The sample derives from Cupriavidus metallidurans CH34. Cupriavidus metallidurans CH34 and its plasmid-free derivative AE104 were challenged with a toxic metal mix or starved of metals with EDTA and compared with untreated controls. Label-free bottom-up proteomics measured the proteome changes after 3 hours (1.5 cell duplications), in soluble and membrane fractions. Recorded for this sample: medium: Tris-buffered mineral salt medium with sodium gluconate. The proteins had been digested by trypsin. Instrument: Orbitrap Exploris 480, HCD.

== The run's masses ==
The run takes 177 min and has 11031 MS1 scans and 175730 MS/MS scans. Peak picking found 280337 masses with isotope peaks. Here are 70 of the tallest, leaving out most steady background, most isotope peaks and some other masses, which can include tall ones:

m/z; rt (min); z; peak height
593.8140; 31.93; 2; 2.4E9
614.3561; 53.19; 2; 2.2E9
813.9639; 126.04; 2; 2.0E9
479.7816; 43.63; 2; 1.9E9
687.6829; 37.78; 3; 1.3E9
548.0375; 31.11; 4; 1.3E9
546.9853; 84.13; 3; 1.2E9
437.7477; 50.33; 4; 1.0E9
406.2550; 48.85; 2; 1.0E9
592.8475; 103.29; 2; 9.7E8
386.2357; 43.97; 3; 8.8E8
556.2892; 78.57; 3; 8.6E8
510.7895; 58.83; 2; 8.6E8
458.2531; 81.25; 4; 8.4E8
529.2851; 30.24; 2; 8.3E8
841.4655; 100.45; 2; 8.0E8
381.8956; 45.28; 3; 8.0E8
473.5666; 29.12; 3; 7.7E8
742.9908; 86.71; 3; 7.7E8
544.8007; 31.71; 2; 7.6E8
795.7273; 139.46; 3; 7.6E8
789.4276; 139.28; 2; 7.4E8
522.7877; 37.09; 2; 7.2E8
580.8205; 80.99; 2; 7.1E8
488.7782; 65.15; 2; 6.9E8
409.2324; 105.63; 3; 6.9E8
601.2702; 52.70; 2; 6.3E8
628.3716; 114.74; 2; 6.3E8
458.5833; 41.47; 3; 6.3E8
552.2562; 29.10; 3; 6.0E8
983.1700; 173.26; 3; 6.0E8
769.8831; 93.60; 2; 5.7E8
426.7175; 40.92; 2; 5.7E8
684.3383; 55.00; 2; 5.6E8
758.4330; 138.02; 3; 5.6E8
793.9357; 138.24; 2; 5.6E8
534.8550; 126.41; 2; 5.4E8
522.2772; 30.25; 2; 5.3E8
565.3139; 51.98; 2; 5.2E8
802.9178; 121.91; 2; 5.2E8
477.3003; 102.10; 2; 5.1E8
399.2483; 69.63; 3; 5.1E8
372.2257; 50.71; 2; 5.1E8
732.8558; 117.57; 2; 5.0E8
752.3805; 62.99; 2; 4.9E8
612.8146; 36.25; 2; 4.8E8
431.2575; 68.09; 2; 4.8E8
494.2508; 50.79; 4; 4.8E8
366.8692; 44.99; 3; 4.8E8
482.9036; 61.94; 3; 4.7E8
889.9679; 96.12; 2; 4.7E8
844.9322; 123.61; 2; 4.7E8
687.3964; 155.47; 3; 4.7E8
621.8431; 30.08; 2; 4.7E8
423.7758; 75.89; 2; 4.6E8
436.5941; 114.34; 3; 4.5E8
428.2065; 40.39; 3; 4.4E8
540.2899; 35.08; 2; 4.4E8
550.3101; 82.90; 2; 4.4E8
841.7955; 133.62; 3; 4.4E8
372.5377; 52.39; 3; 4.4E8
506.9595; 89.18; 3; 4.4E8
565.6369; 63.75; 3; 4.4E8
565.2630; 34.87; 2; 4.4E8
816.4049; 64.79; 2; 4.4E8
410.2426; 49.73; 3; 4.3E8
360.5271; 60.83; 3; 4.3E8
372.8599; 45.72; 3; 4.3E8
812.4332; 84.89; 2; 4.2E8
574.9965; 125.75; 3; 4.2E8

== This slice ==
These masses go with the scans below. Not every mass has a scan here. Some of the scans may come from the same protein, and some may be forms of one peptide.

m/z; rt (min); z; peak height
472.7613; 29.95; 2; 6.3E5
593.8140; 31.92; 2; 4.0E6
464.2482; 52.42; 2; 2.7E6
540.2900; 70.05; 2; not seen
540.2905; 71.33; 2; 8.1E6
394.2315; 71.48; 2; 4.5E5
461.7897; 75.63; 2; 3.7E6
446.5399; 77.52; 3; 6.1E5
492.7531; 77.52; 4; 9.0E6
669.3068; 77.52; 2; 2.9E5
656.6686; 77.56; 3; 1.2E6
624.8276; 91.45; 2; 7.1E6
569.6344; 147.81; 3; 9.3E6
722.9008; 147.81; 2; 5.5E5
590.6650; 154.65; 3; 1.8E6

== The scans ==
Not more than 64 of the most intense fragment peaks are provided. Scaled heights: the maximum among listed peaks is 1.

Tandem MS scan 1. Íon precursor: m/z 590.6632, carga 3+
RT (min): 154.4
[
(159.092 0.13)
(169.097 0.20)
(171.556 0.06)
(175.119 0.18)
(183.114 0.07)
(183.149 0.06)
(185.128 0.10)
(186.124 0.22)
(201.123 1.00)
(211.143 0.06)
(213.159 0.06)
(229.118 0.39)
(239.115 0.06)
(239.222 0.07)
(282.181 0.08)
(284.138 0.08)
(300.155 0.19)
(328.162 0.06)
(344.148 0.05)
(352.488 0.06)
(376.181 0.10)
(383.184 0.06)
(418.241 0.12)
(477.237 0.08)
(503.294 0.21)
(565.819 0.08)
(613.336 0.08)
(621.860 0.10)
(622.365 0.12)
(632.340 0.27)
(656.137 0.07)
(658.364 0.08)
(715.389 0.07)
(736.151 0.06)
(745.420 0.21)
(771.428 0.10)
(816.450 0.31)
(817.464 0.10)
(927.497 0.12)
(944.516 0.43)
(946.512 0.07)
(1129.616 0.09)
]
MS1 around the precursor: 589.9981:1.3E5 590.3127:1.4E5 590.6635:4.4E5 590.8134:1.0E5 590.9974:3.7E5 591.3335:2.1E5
Proposed peptide: DLIADLK[+57.0215]QALESQLR
Match probability: 90%
From: Cystathionine beta-lyase, PLP-dependent (metC, Q1LNM9)
What each peak is: 175.119 = y1, 185.128 = int. IA, 201.123 = a2, 229.118 = b2, 300.155 = int. IAD, 503.294 = y4, 621.860 = y10(2+), 622.365 = y10(2+) M+1, 632.340 = y5, 745.420 = y6, 771.428 = y13(2+), 816.450 = y7, 927.497 = y8-NH3, 944.516 = y8, 1129.616 = y9

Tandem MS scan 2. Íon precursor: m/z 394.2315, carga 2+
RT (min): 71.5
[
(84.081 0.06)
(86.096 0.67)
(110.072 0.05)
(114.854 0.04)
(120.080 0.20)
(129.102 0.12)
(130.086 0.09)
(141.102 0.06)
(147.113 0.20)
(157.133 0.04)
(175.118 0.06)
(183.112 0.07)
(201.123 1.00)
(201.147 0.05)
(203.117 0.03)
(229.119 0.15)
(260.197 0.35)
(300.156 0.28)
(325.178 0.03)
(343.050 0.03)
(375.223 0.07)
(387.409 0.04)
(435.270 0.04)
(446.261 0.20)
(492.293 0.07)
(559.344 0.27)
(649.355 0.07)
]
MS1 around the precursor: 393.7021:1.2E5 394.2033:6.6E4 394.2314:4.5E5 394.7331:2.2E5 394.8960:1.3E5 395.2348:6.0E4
Proposed peptide: DLIADLK
Match probability: 90%
From: Cystathionine beta-lyase, PLP-dependent (metC, Q1LNM9)
What each peak is: 84.081 = imm K-NH3, 86.096 = imm L/I, 129.102 = y1-H2O, 130.086 = y1-NH3, 147.113 = y1, 201.123 = a2, 229.119 = b2, 260.197 = y2, 300.156 = int. IAD, 375.223 = y3, 446.261 = y4, 559.344 = y5

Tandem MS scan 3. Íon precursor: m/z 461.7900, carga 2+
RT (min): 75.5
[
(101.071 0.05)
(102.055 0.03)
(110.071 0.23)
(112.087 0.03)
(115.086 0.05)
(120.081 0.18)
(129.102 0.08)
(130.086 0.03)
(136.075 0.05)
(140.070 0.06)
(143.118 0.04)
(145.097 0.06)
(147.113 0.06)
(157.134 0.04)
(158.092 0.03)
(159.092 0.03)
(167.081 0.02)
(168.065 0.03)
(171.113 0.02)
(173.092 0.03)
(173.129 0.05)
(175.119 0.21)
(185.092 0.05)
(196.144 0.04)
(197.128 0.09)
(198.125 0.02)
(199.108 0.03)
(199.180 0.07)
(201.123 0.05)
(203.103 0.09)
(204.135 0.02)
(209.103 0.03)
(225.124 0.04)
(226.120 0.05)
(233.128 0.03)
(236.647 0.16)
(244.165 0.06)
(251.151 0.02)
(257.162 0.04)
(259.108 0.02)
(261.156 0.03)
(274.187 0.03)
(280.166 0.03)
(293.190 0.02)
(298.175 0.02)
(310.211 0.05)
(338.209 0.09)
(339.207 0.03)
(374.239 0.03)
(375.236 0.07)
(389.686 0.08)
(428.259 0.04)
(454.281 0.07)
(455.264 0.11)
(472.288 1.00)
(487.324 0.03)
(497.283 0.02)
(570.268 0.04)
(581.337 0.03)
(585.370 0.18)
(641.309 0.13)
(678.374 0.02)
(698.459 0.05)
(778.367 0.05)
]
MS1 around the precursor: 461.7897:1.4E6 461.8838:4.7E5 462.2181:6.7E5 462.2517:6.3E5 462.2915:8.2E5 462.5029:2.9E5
Proposed peptide: no peptide assigned

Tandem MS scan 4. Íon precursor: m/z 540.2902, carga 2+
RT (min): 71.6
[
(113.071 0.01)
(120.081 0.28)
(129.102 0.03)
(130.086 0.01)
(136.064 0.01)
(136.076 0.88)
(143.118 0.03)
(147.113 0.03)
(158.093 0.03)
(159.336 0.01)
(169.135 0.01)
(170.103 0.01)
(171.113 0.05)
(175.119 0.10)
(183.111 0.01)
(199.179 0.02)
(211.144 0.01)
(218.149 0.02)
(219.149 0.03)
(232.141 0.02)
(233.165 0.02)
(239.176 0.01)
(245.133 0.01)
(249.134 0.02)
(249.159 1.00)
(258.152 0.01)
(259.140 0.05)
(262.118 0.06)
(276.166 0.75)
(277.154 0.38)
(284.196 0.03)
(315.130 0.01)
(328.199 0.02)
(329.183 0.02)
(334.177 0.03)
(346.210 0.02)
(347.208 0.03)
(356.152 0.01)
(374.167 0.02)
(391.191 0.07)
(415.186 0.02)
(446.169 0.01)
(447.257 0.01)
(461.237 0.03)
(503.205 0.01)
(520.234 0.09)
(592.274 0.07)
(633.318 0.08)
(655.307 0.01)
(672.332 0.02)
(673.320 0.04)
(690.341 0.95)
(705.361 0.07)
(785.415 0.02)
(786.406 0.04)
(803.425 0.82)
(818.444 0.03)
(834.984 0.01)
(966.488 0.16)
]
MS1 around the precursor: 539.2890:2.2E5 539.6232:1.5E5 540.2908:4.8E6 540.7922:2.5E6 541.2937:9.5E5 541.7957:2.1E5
Proposed peptide: LYIGLEDTR
Match probability: 99%
From: Cystathionine beta-lyase, PLP-dependent (metC, Q1LNM9)
What each peak is: 136.076 = imm Y, 143.118 = int. IG-CO, 158.093 = y1-NH3, 171.113 = int. IG, 175.119 = y1, 249.159 = a2, 258.152 = y2-H2O, 259.140 = b2-H2O, 276.166 = y2, 277.154 = b2, 284.196 = int. IGL, 334.177 = int. YIG, 374.167 = y3-NH3, 391.191 = y3, 447.257 = b4, 503.205 = y4-NH3, 520.234 = y4, 633.318 = y5, 672.332 = y6-H2O, 673.320 = y6-NH3, 690.341 = y6, 785.415 = y7-H2O, 786.406 = b7-H2O, 803.425 = y7, 966.488 = y8

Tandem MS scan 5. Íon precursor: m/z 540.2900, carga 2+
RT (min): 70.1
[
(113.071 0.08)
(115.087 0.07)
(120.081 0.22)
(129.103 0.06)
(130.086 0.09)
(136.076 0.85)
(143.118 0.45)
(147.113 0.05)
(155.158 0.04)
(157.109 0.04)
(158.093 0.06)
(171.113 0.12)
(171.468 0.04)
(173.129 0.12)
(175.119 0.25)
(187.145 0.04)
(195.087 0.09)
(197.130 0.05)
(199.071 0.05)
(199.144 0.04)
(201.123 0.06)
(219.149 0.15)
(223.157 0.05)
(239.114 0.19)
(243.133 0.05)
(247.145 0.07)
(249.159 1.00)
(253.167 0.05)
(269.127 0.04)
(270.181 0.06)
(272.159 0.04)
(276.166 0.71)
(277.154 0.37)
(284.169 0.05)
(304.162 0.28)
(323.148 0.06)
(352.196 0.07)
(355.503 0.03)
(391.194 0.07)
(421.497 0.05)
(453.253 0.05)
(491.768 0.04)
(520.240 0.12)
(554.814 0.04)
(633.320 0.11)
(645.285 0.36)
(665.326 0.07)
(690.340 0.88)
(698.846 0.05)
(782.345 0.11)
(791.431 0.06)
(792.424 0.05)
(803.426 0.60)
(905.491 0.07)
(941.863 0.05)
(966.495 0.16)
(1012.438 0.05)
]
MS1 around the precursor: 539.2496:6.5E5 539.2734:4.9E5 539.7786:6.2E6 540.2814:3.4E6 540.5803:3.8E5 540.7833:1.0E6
Same precursor as scan 4, but 2 min earlier. Shared peaks include that scan's y1, y2, y3, y4, y5, y6, y7 and y8.
Proposed peptide: LYIGLEDTR
Match probability: 99%
From: Cystathionine beta-lyase, PLP-dependent (metC, Q1LNM9)
What each peak is: 136.076 = imm Y, 143.118 = int. IG-CO, 157.109 = y1-H2O, 158.093 = y1-NH3, 171.113 = int. IG, 175.119 = y1, 243.133 = int. LE, 249.159 = a2, 276.166 = y2, 277.154 = b2, 391.194 = y3, 520.240 = y4, 633.320 = y5, 690.340 = y6, 803.426 = y7, 966.495 = y8

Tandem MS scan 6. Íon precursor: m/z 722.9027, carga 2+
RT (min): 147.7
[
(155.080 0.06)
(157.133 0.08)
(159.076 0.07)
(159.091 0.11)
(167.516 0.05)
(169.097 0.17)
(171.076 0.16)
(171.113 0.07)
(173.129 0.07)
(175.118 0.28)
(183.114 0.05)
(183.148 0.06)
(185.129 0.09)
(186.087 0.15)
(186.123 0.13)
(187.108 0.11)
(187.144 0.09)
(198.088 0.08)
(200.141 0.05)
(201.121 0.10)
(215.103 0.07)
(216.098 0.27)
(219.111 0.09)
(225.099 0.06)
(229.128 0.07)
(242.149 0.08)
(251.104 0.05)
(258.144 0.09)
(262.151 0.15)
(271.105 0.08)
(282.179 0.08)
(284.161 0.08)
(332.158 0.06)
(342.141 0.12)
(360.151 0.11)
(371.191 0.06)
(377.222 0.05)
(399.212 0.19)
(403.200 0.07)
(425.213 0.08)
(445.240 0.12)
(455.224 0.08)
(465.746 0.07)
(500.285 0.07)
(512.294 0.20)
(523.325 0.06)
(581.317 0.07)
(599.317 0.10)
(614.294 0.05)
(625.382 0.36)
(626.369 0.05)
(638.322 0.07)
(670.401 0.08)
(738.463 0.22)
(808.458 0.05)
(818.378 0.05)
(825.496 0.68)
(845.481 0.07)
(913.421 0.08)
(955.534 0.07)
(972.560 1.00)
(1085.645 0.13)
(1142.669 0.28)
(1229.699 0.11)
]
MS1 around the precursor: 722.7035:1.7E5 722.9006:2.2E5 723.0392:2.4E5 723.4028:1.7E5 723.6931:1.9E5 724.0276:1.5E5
Proposed peptide: SGASGLFSIILHSR
Match probability: 90%
From: Cystathionine beta-lyase, PLP-dependent (metC, Q1LNM9)
What each peak is: 159.076 = int. AS, 171.113 = int. GL, 173.129 = int. SI-CO, 175.118 = y1, 183.114 = int. SI-H2O, 198.088 = b3-H2O, 201.121 = int. SI, 216.098 = b3, 225.099 = int. HS, 258.144 = int. SGL, 262.151 = y2, 332.158 = a5, 342.141 = b5-H2O, 360.151 = b5, 399.212 = y3, 455.224 = b6-H2O, 512.294 = y4, 625.382 = y5, 738.463 = y6, 825.496 = y7, 955.534 = y8-NH3, 972.560 = y8, 1085.645 = y9, 1142.669 = y10, 1229.699 = y11

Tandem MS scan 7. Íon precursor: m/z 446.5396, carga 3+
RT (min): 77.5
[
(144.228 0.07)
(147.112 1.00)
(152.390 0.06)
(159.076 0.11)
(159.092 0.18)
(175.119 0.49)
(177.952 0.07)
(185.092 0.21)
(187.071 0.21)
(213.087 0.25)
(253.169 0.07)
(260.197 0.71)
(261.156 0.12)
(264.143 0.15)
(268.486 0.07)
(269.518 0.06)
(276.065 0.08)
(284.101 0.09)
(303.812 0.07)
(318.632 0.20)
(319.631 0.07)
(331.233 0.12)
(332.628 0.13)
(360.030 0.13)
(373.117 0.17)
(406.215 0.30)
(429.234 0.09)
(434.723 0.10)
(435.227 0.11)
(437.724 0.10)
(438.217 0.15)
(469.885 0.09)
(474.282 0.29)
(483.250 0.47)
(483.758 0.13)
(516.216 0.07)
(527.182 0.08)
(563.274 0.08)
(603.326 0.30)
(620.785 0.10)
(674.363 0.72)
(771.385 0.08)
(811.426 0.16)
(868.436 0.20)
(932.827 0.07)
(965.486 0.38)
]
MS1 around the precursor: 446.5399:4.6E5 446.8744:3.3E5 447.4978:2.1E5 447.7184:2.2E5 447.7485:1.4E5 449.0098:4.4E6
Proposed peptide: PDC[+57.0215]PGHAEWLR
Match probability: 99%
From: Cystathionine beta-lyase, PLP-dependent (metC, Q1LNM9)
What each peak is: 159.092 = imm W, 175.119 = y1, 185.092 = a2, 213.087 = b2, 276.065 = int. DC[+57.0215], 332.628 = b6(2+), 373.117 = b3, 406.215 = y6(2+), 434.723 = y7(2+), 435.227 = y7(2+) M+1, 474.282 = y3, 483.250 = y8(2+), 527.182 = b5, 563.274 = y9(2+), 603.326 = y4, 620.785 = y10(2+), 674.363 = y5, 811.426 = y6, 868.436 = y7, 965.486 = y8

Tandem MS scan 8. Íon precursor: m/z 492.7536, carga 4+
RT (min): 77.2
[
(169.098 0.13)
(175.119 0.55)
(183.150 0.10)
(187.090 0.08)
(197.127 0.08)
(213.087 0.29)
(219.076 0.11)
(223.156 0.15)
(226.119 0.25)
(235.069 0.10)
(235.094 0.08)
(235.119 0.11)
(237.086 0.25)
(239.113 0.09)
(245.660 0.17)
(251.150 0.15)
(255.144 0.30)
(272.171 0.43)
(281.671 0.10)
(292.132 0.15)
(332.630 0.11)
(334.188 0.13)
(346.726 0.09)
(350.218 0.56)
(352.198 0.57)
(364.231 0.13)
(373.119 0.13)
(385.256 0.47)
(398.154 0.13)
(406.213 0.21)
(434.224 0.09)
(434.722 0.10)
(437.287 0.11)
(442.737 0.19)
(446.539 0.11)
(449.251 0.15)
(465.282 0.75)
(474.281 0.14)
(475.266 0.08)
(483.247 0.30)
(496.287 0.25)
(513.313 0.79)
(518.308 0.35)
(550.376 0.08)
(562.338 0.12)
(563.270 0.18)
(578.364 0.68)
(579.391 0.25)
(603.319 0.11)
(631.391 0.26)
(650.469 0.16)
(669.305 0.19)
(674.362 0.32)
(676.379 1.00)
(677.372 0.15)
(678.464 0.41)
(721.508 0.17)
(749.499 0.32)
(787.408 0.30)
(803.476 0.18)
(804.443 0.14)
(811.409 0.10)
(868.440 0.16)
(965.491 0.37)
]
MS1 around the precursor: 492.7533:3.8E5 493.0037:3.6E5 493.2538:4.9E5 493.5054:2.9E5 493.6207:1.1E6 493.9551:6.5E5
Relative to scan 7, the neutral mass is about 630.39 Da heavier. The two peak together, so the shorter may have broken off the longer in the ion source. Shared peaks include scan 7's y4, y5, y6(2+), y7, y7(2+), y8, y8(2+) and y9(2+).
Proposed peptide: VLHPALPDC[+57.0215]PGHAEWLR
Match probability: 99%
From: Cystathionine beta-lyase, PLP-dependent (metC, Q1LNM9)
What each peak is: 175.119 = y1, 350.218 = b3, 373.119 = int. PDC[+57.0215], 406.213 = y6(2+), 434.722 = y7(2+), 446.539 = y11(3+), 474.281 = y3, 483.247 = y8(2+), 518.308 = b5, 563.270 = y9(2+), 603.319 = y4, 631.391 = b6, 669.305 = y11(2+), 674.362 = y5, 868.440 = y7, 965.491 = y8
Probable second peptide in the scan: LTHILPQYQLPR [z=3] - 272.171 = y2, 352.198 = b3, 385.256 = y3, 465.282 = b4, 513.313 = y4, 578.364 = b5, 676.379 = y5, 803.476 = b7

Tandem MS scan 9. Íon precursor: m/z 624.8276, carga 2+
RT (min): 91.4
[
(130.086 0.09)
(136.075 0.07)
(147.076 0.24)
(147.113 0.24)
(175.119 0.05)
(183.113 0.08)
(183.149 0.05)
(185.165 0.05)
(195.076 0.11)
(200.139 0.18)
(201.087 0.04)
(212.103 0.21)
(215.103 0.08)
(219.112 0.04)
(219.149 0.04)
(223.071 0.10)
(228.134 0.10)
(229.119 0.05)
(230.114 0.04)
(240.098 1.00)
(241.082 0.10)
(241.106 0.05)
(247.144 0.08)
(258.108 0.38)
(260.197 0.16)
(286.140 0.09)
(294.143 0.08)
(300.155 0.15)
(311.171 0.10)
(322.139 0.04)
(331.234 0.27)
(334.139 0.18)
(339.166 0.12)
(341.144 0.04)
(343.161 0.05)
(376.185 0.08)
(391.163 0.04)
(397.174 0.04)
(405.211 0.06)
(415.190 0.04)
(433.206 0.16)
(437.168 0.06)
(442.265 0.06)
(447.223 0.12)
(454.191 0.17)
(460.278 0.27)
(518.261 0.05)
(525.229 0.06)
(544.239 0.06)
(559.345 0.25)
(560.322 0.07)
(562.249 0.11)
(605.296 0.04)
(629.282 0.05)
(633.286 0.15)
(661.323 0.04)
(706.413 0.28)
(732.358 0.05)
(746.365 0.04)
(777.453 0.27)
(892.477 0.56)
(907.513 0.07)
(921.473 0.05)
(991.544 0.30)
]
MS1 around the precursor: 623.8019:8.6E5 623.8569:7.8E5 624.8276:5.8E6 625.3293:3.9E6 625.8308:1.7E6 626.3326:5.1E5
Proposed peptide: EQVDAFVEALK
Match probability: 99%
From: Cystathionine beta-lyase, PLP-dependent (metC, Q1LNM9)
What each peak is: 130.086 = y1-NH3, 147.113 = y1, 200.139 = int. QV-CO, 201.087 = int. EA, 215.103 = int. VD, 219.112 = int. AF, 219.149 = int. FV-CO, 228.134 = int. QV, 229.119 = int. VE, 230.114 = a2, 240.098 = b2-H2O, 241.082 = b2-NH3, 247.144 = int. FV, 258.108 = b2, 260.197 = y2, 286.140 = int. VDA, 300.155 = int. VEA, 331.234 = y3, 334.139 = int. DAF, 339.166 = b3-H2O, 343.161 = int. QVD, 376.185 = int. FVE, 433.206 = int. VDAF, 442.265 = y4-H2O, 447.223 = int. AFVE, 454.191 = b4-H2O, 460.278 = y4, 525.229 = b5-H2O, 559.345 = y5, 706.413 = y6, 777.453 = y7, 892.477 = y8, 991.544 = y9

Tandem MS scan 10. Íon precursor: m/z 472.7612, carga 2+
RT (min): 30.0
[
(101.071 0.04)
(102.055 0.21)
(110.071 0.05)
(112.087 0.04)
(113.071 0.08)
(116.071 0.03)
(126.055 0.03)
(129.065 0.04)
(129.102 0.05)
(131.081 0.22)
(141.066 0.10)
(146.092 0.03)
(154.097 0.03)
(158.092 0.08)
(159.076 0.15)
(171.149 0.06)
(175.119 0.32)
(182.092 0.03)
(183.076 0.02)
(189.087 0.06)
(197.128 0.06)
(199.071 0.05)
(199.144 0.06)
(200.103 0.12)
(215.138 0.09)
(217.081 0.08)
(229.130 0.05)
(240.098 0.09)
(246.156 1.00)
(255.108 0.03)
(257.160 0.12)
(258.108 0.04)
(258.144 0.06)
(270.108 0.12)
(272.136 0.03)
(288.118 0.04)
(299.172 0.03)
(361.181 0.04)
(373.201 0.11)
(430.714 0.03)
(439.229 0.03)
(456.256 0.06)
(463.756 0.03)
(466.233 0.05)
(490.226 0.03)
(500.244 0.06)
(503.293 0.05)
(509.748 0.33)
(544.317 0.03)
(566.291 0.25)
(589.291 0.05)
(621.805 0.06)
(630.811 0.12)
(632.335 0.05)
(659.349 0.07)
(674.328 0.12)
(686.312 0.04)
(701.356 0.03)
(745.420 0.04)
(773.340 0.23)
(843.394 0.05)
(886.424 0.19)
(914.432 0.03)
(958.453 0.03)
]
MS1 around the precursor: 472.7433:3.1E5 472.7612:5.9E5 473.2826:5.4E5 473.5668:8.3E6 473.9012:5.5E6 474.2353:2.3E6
Against scan 1, this peptide measures about 825.46 Da lighter. Recurring here: scan 1's y1, y4, y5 and y6.
Proposed peptide: QALESQLR
Match probability: 90%
From: Cystathionine beta-lyase, PLP-dependent (metC, Q1LNM9)
What each peak is: 101.071 = a1, 102.055 = imm E, 112.087 = imm R-NH3, 158.092 = y1-NH3, 175.119 = y1, 182.092 = b2-H2O, 183.076 = b2-NH3, 200.103 = b2, 463.756 = parent-H2O(2+), 503.293 = y4, 632.335 = y5, 745.420 = y6
Probable second peptide in the scan: ASEISADRVEDAR [z=3] - 159.076 = b2, 246.156 = y2, 288.118 = b3, 361.181 = y3, 490.226 = y4, 589.291 = y5

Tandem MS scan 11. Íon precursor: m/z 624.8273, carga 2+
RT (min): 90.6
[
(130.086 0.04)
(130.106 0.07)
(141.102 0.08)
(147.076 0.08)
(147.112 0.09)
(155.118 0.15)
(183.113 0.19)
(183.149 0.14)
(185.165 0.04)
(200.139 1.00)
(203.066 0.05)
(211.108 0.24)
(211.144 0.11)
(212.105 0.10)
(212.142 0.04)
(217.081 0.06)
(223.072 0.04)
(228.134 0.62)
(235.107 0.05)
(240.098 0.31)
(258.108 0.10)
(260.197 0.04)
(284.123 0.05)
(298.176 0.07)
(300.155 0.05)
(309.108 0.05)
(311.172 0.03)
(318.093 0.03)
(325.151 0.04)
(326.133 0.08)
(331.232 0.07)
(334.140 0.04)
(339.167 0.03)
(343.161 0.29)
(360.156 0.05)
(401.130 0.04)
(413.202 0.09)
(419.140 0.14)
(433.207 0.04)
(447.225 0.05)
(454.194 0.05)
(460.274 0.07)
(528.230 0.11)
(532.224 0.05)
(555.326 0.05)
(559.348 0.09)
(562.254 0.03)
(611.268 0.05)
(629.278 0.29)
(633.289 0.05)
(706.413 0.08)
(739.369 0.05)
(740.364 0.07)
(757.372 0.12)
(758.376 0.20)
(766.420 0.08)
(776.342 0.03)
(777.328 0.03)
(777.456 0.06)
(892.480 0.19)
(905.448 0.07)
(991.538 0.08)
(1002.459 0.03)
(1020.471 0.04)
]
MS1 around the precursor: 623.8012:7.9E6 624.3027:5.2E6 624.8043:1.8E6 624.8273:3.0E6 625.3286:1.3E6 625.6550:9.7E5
The same precursor as scan 9. Shared peaks include that scan's y2, y3, y4, y5, y6, y7, y8 and y9.
Proposed peptide: EQVDAFVEALK
Match probability: 99%
From: Cystathionine beta-lyase, PLP-dependent (metC, Q1LNM9)
What each peak is: 130.086 = y1-NH3, 147.112 = y1, 240.098 = b2-H2O, 258.108 = b2, 260.197 = y2, 331.232 = y3, 339.167 = b3-H2O, 454.194 = b4-H2O, 460.274 = y4, 559.348 = y5, 706.413 = y6, 777.456 = y7, 892.480 = y8, 991.538 = y9

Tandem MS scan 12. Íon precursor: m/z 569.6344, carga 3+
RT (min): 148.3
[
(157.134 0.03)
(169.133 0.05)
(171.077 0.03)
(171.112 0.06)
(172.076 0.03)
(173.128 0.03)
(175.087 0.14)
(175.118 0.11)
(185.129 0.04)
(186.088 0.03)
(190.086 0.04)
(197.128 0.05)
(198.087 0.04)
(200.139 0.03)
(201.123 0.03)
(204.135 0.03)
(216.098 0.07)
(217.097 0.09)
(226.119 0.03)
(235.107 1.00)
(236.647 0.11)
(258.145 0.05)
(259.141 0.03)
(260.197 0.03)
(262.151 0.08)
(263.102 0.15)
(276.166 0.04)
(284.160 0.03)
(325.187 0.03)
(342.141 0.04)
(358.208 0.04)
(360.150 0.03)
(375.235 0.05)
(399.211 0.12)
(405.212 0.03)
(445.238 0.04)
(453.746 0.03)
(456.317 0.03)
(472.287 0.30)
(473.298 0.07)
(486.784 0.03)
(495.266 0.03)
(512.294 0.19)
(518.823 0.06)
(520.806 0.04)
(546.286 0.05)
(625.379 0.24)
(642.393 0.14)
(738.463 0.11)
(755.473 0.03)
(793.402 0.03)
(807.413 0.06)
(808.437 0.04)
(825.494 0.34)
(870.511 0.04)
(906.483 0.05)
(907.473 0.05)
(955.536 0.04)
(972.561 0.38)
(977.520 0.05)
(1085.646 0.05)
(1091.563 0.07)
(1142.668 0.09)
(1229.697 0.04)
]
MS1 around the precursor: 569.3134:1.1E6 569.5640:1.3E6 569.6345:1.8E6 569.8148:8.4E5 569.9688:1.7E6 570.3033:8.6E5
Relative to scan 6, the neutral mass is about 262.09 Da heavier. The two peak together, so the shorter may have broken off the longer in the ion source. Recurring here: scan 6's y4, y5, y6, y7, y8, y9, y10 and y11.
Proposed peptide: DFSGASGLFSIILHSR
Match probability: 99%
From: Cystathionine beta-lyase, PLP-dependent (metC, Q1LNM9)
What each peak is: 171.112 = int. GL, 173.128 = int. SI-CO, 175.118 = y1, 198.087 = int. SGA-H2O, 201.123 = int. SI, 216.098 = int. SGA, 235.107 = a2, 258.145 = int. SGL, 262.151 = y2, 263.102 = b2, 399.211 = y3, 405.212 = int. SGLF, 486.784 = y8(2+), 495.266 = y4-NH3, 512.294 = y4, 625.379 = y5, 738.463 = y6, 825.494 = y7, 955.536 = y8-NH3, 972.561 = y8, 1085.646 = y9, 1142.668 = y10, 1229.697 = y11

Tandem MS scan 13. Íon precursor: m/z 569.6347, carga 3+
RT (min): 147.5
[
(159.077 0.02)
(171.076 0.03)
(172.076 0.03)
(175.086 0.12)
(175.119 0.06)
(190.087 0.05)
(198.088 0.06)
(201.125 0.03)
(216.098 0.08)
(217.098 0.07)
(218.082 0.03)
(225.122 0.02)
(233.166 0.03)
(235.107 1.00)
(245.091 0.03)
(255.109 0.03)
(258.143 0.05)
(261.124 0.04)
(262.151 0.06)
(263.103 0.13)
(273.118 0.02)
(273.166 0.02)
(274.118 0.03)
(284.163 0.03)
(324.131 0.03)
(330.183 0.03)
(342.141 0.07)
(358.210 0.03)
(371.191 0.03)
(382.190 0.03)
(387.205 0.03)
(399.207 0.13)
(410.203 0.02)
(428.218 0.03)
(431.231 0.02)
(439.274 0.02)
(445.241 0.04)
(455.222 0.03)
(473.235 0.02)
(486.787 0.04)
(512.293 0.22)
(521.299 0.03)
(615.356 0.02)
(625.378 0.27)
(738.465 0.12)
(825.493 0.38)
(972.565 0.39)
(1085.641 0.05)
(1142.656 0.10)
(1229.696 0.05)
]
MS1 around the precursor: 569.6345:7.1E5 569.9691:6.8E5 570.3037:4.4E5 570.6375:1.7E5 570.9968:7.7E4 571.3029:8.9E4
The same precursor as scan 12. The peaks in common include that scan's y5, y6, y7, y8, y8(2+), y9, y10 and y11.
Proposed peptide: DFSGASGLFSIILHSR
Match probability: 99%
From: Cystathionine beta-lyase, PLP-dependent (metC, Q1LNM9)
What each peak is: 159.077 = int. AS, 175.119 = y1, 198.088 = int. SGA-H2O, 201.125 = int. SI, 216.098 = int. SGA, 235.107 = a2, 245.091 = b2-H2O, 258.143 = int. SGL, 262.151 = y2, 263.103 = b2, 273.118 = int. GASG, 382.190 = y3-NH3, 399.207 = y3, 486.787 = y8(2+), 512.293 = y4, 615.356 = y11(2+), 625.378 = y5, 738.465 = y6, 825.493 = y7, 972.565 = y8, 1085.641 = y9, 1142.656 = y10, 1229.696 = y11

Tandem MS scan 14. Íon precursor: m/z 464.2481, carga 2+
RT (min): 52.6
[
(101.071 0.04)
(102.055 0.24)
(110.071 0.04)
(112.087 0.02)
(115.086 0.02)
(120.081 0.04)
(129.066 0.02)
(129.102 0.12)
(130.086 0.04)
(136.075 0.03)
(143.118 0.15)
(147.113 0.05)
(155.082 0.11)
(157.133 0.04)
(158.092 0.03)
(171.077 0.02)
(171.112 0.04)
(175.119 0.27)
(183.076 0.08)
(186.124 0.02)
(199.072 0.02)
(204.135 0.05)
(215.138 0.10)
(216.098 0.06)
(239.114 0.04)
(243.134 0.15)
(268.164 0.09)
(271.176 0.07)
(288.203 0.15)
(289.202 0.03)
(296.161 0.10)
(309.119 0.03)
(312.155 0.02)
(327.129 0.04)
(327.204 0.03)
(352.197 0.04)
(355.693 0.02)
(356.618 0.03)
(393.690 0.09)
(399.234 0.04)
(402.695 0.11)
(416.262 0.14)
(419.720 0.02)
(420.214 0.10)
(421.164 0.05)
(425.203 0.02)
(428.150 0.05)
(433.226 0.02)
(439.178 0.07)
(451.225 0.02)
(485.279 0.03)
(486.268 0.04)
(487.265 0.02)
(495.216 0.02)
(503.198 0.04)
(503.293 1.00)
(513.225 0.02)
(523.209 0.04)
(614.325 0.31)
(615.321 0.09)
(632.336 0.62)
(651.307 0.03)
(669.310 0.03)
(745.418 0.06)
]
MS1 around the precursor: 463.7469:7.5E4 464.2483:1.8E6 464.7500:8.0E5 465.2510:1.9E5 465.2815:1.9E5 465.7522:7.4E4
Compared with scan 10, the neutral mass is about 17.03 Da lighter. The peaks in common include scan 10's y1, y4, y5 and y6. Shifted by that mass: scan 10's b2 to 183.076.
Proposed peptide: [-17.0265]-QALESQLR
Match probability: 99%
From: Cystathionine beta-lyase, PLP-dependent (metC, Q1LNM9)
What each peak is: 101.071 = imm Q, 102.055 = imm E, 112.087 = imm R-NH3, 155.082 = a2, 158.092 = y1-NH3, 175.119 = y1, 183.076 = b2, 215.138 = int. LE-CO, 216.098 = int. SQ, 243.134 = int. LE, 268.164 = a3, 271.176 = y2-NH3, 288.203 = y2, 296.161 = b3, 399.234 = y3-NH3, 416.262 = y3, 425.203 = b4, 485.279 = y4-H2O, 486.268 = y4-NH3, 503.293 = y4, 614.325 = y5-H2O, 632.336 = y5, 745.418 = y6

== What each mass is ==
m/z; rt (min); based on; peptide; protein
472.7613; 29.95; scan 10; QALESQLR; metC
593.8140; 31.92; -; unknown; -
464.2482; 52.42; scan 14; [-17.0265]-QALESQLR; metC
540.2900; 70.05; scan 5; LYIGLEDTR; metC
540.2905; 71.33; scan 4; LYIGLEDTR; metC
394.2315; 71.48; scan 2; DLIADLK; metC
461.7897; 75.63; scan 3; unknown; -
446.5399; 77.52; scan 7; PDC[+57.0215]PGHAEWLR; metC
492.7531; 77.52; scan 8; VLHPALPDC[+57.0215]PGHAEWLR; metC
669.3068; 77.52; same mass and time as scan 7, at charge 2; PDC[+57.0215]PGHAEWLR; metC
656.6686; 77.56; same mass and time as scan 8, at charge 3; VLHPALPDC[+57.0215]PGHAEWLR; metC
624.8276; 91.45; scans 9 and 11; EQVDAFVEALK; metC
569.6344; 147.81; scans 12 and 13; DFSGASGLFSIILHSR; metC
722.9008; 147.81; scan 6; SGASGLFSIILHSR; metC
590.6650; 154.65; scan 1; DLIADLK[+57.0215]QALESQLR; metC

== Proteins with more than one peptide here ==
- Scans 1, 2, 4, 5, 6, 7, 8, 9, 10, 11, 12, 13 and 14: 9 peptides of Cystathionine beta-lyase, PLP-dependent (metC, Q1LNM9). These scans cover residues 288-320, 324-334 and 377-400 of its 400 residues.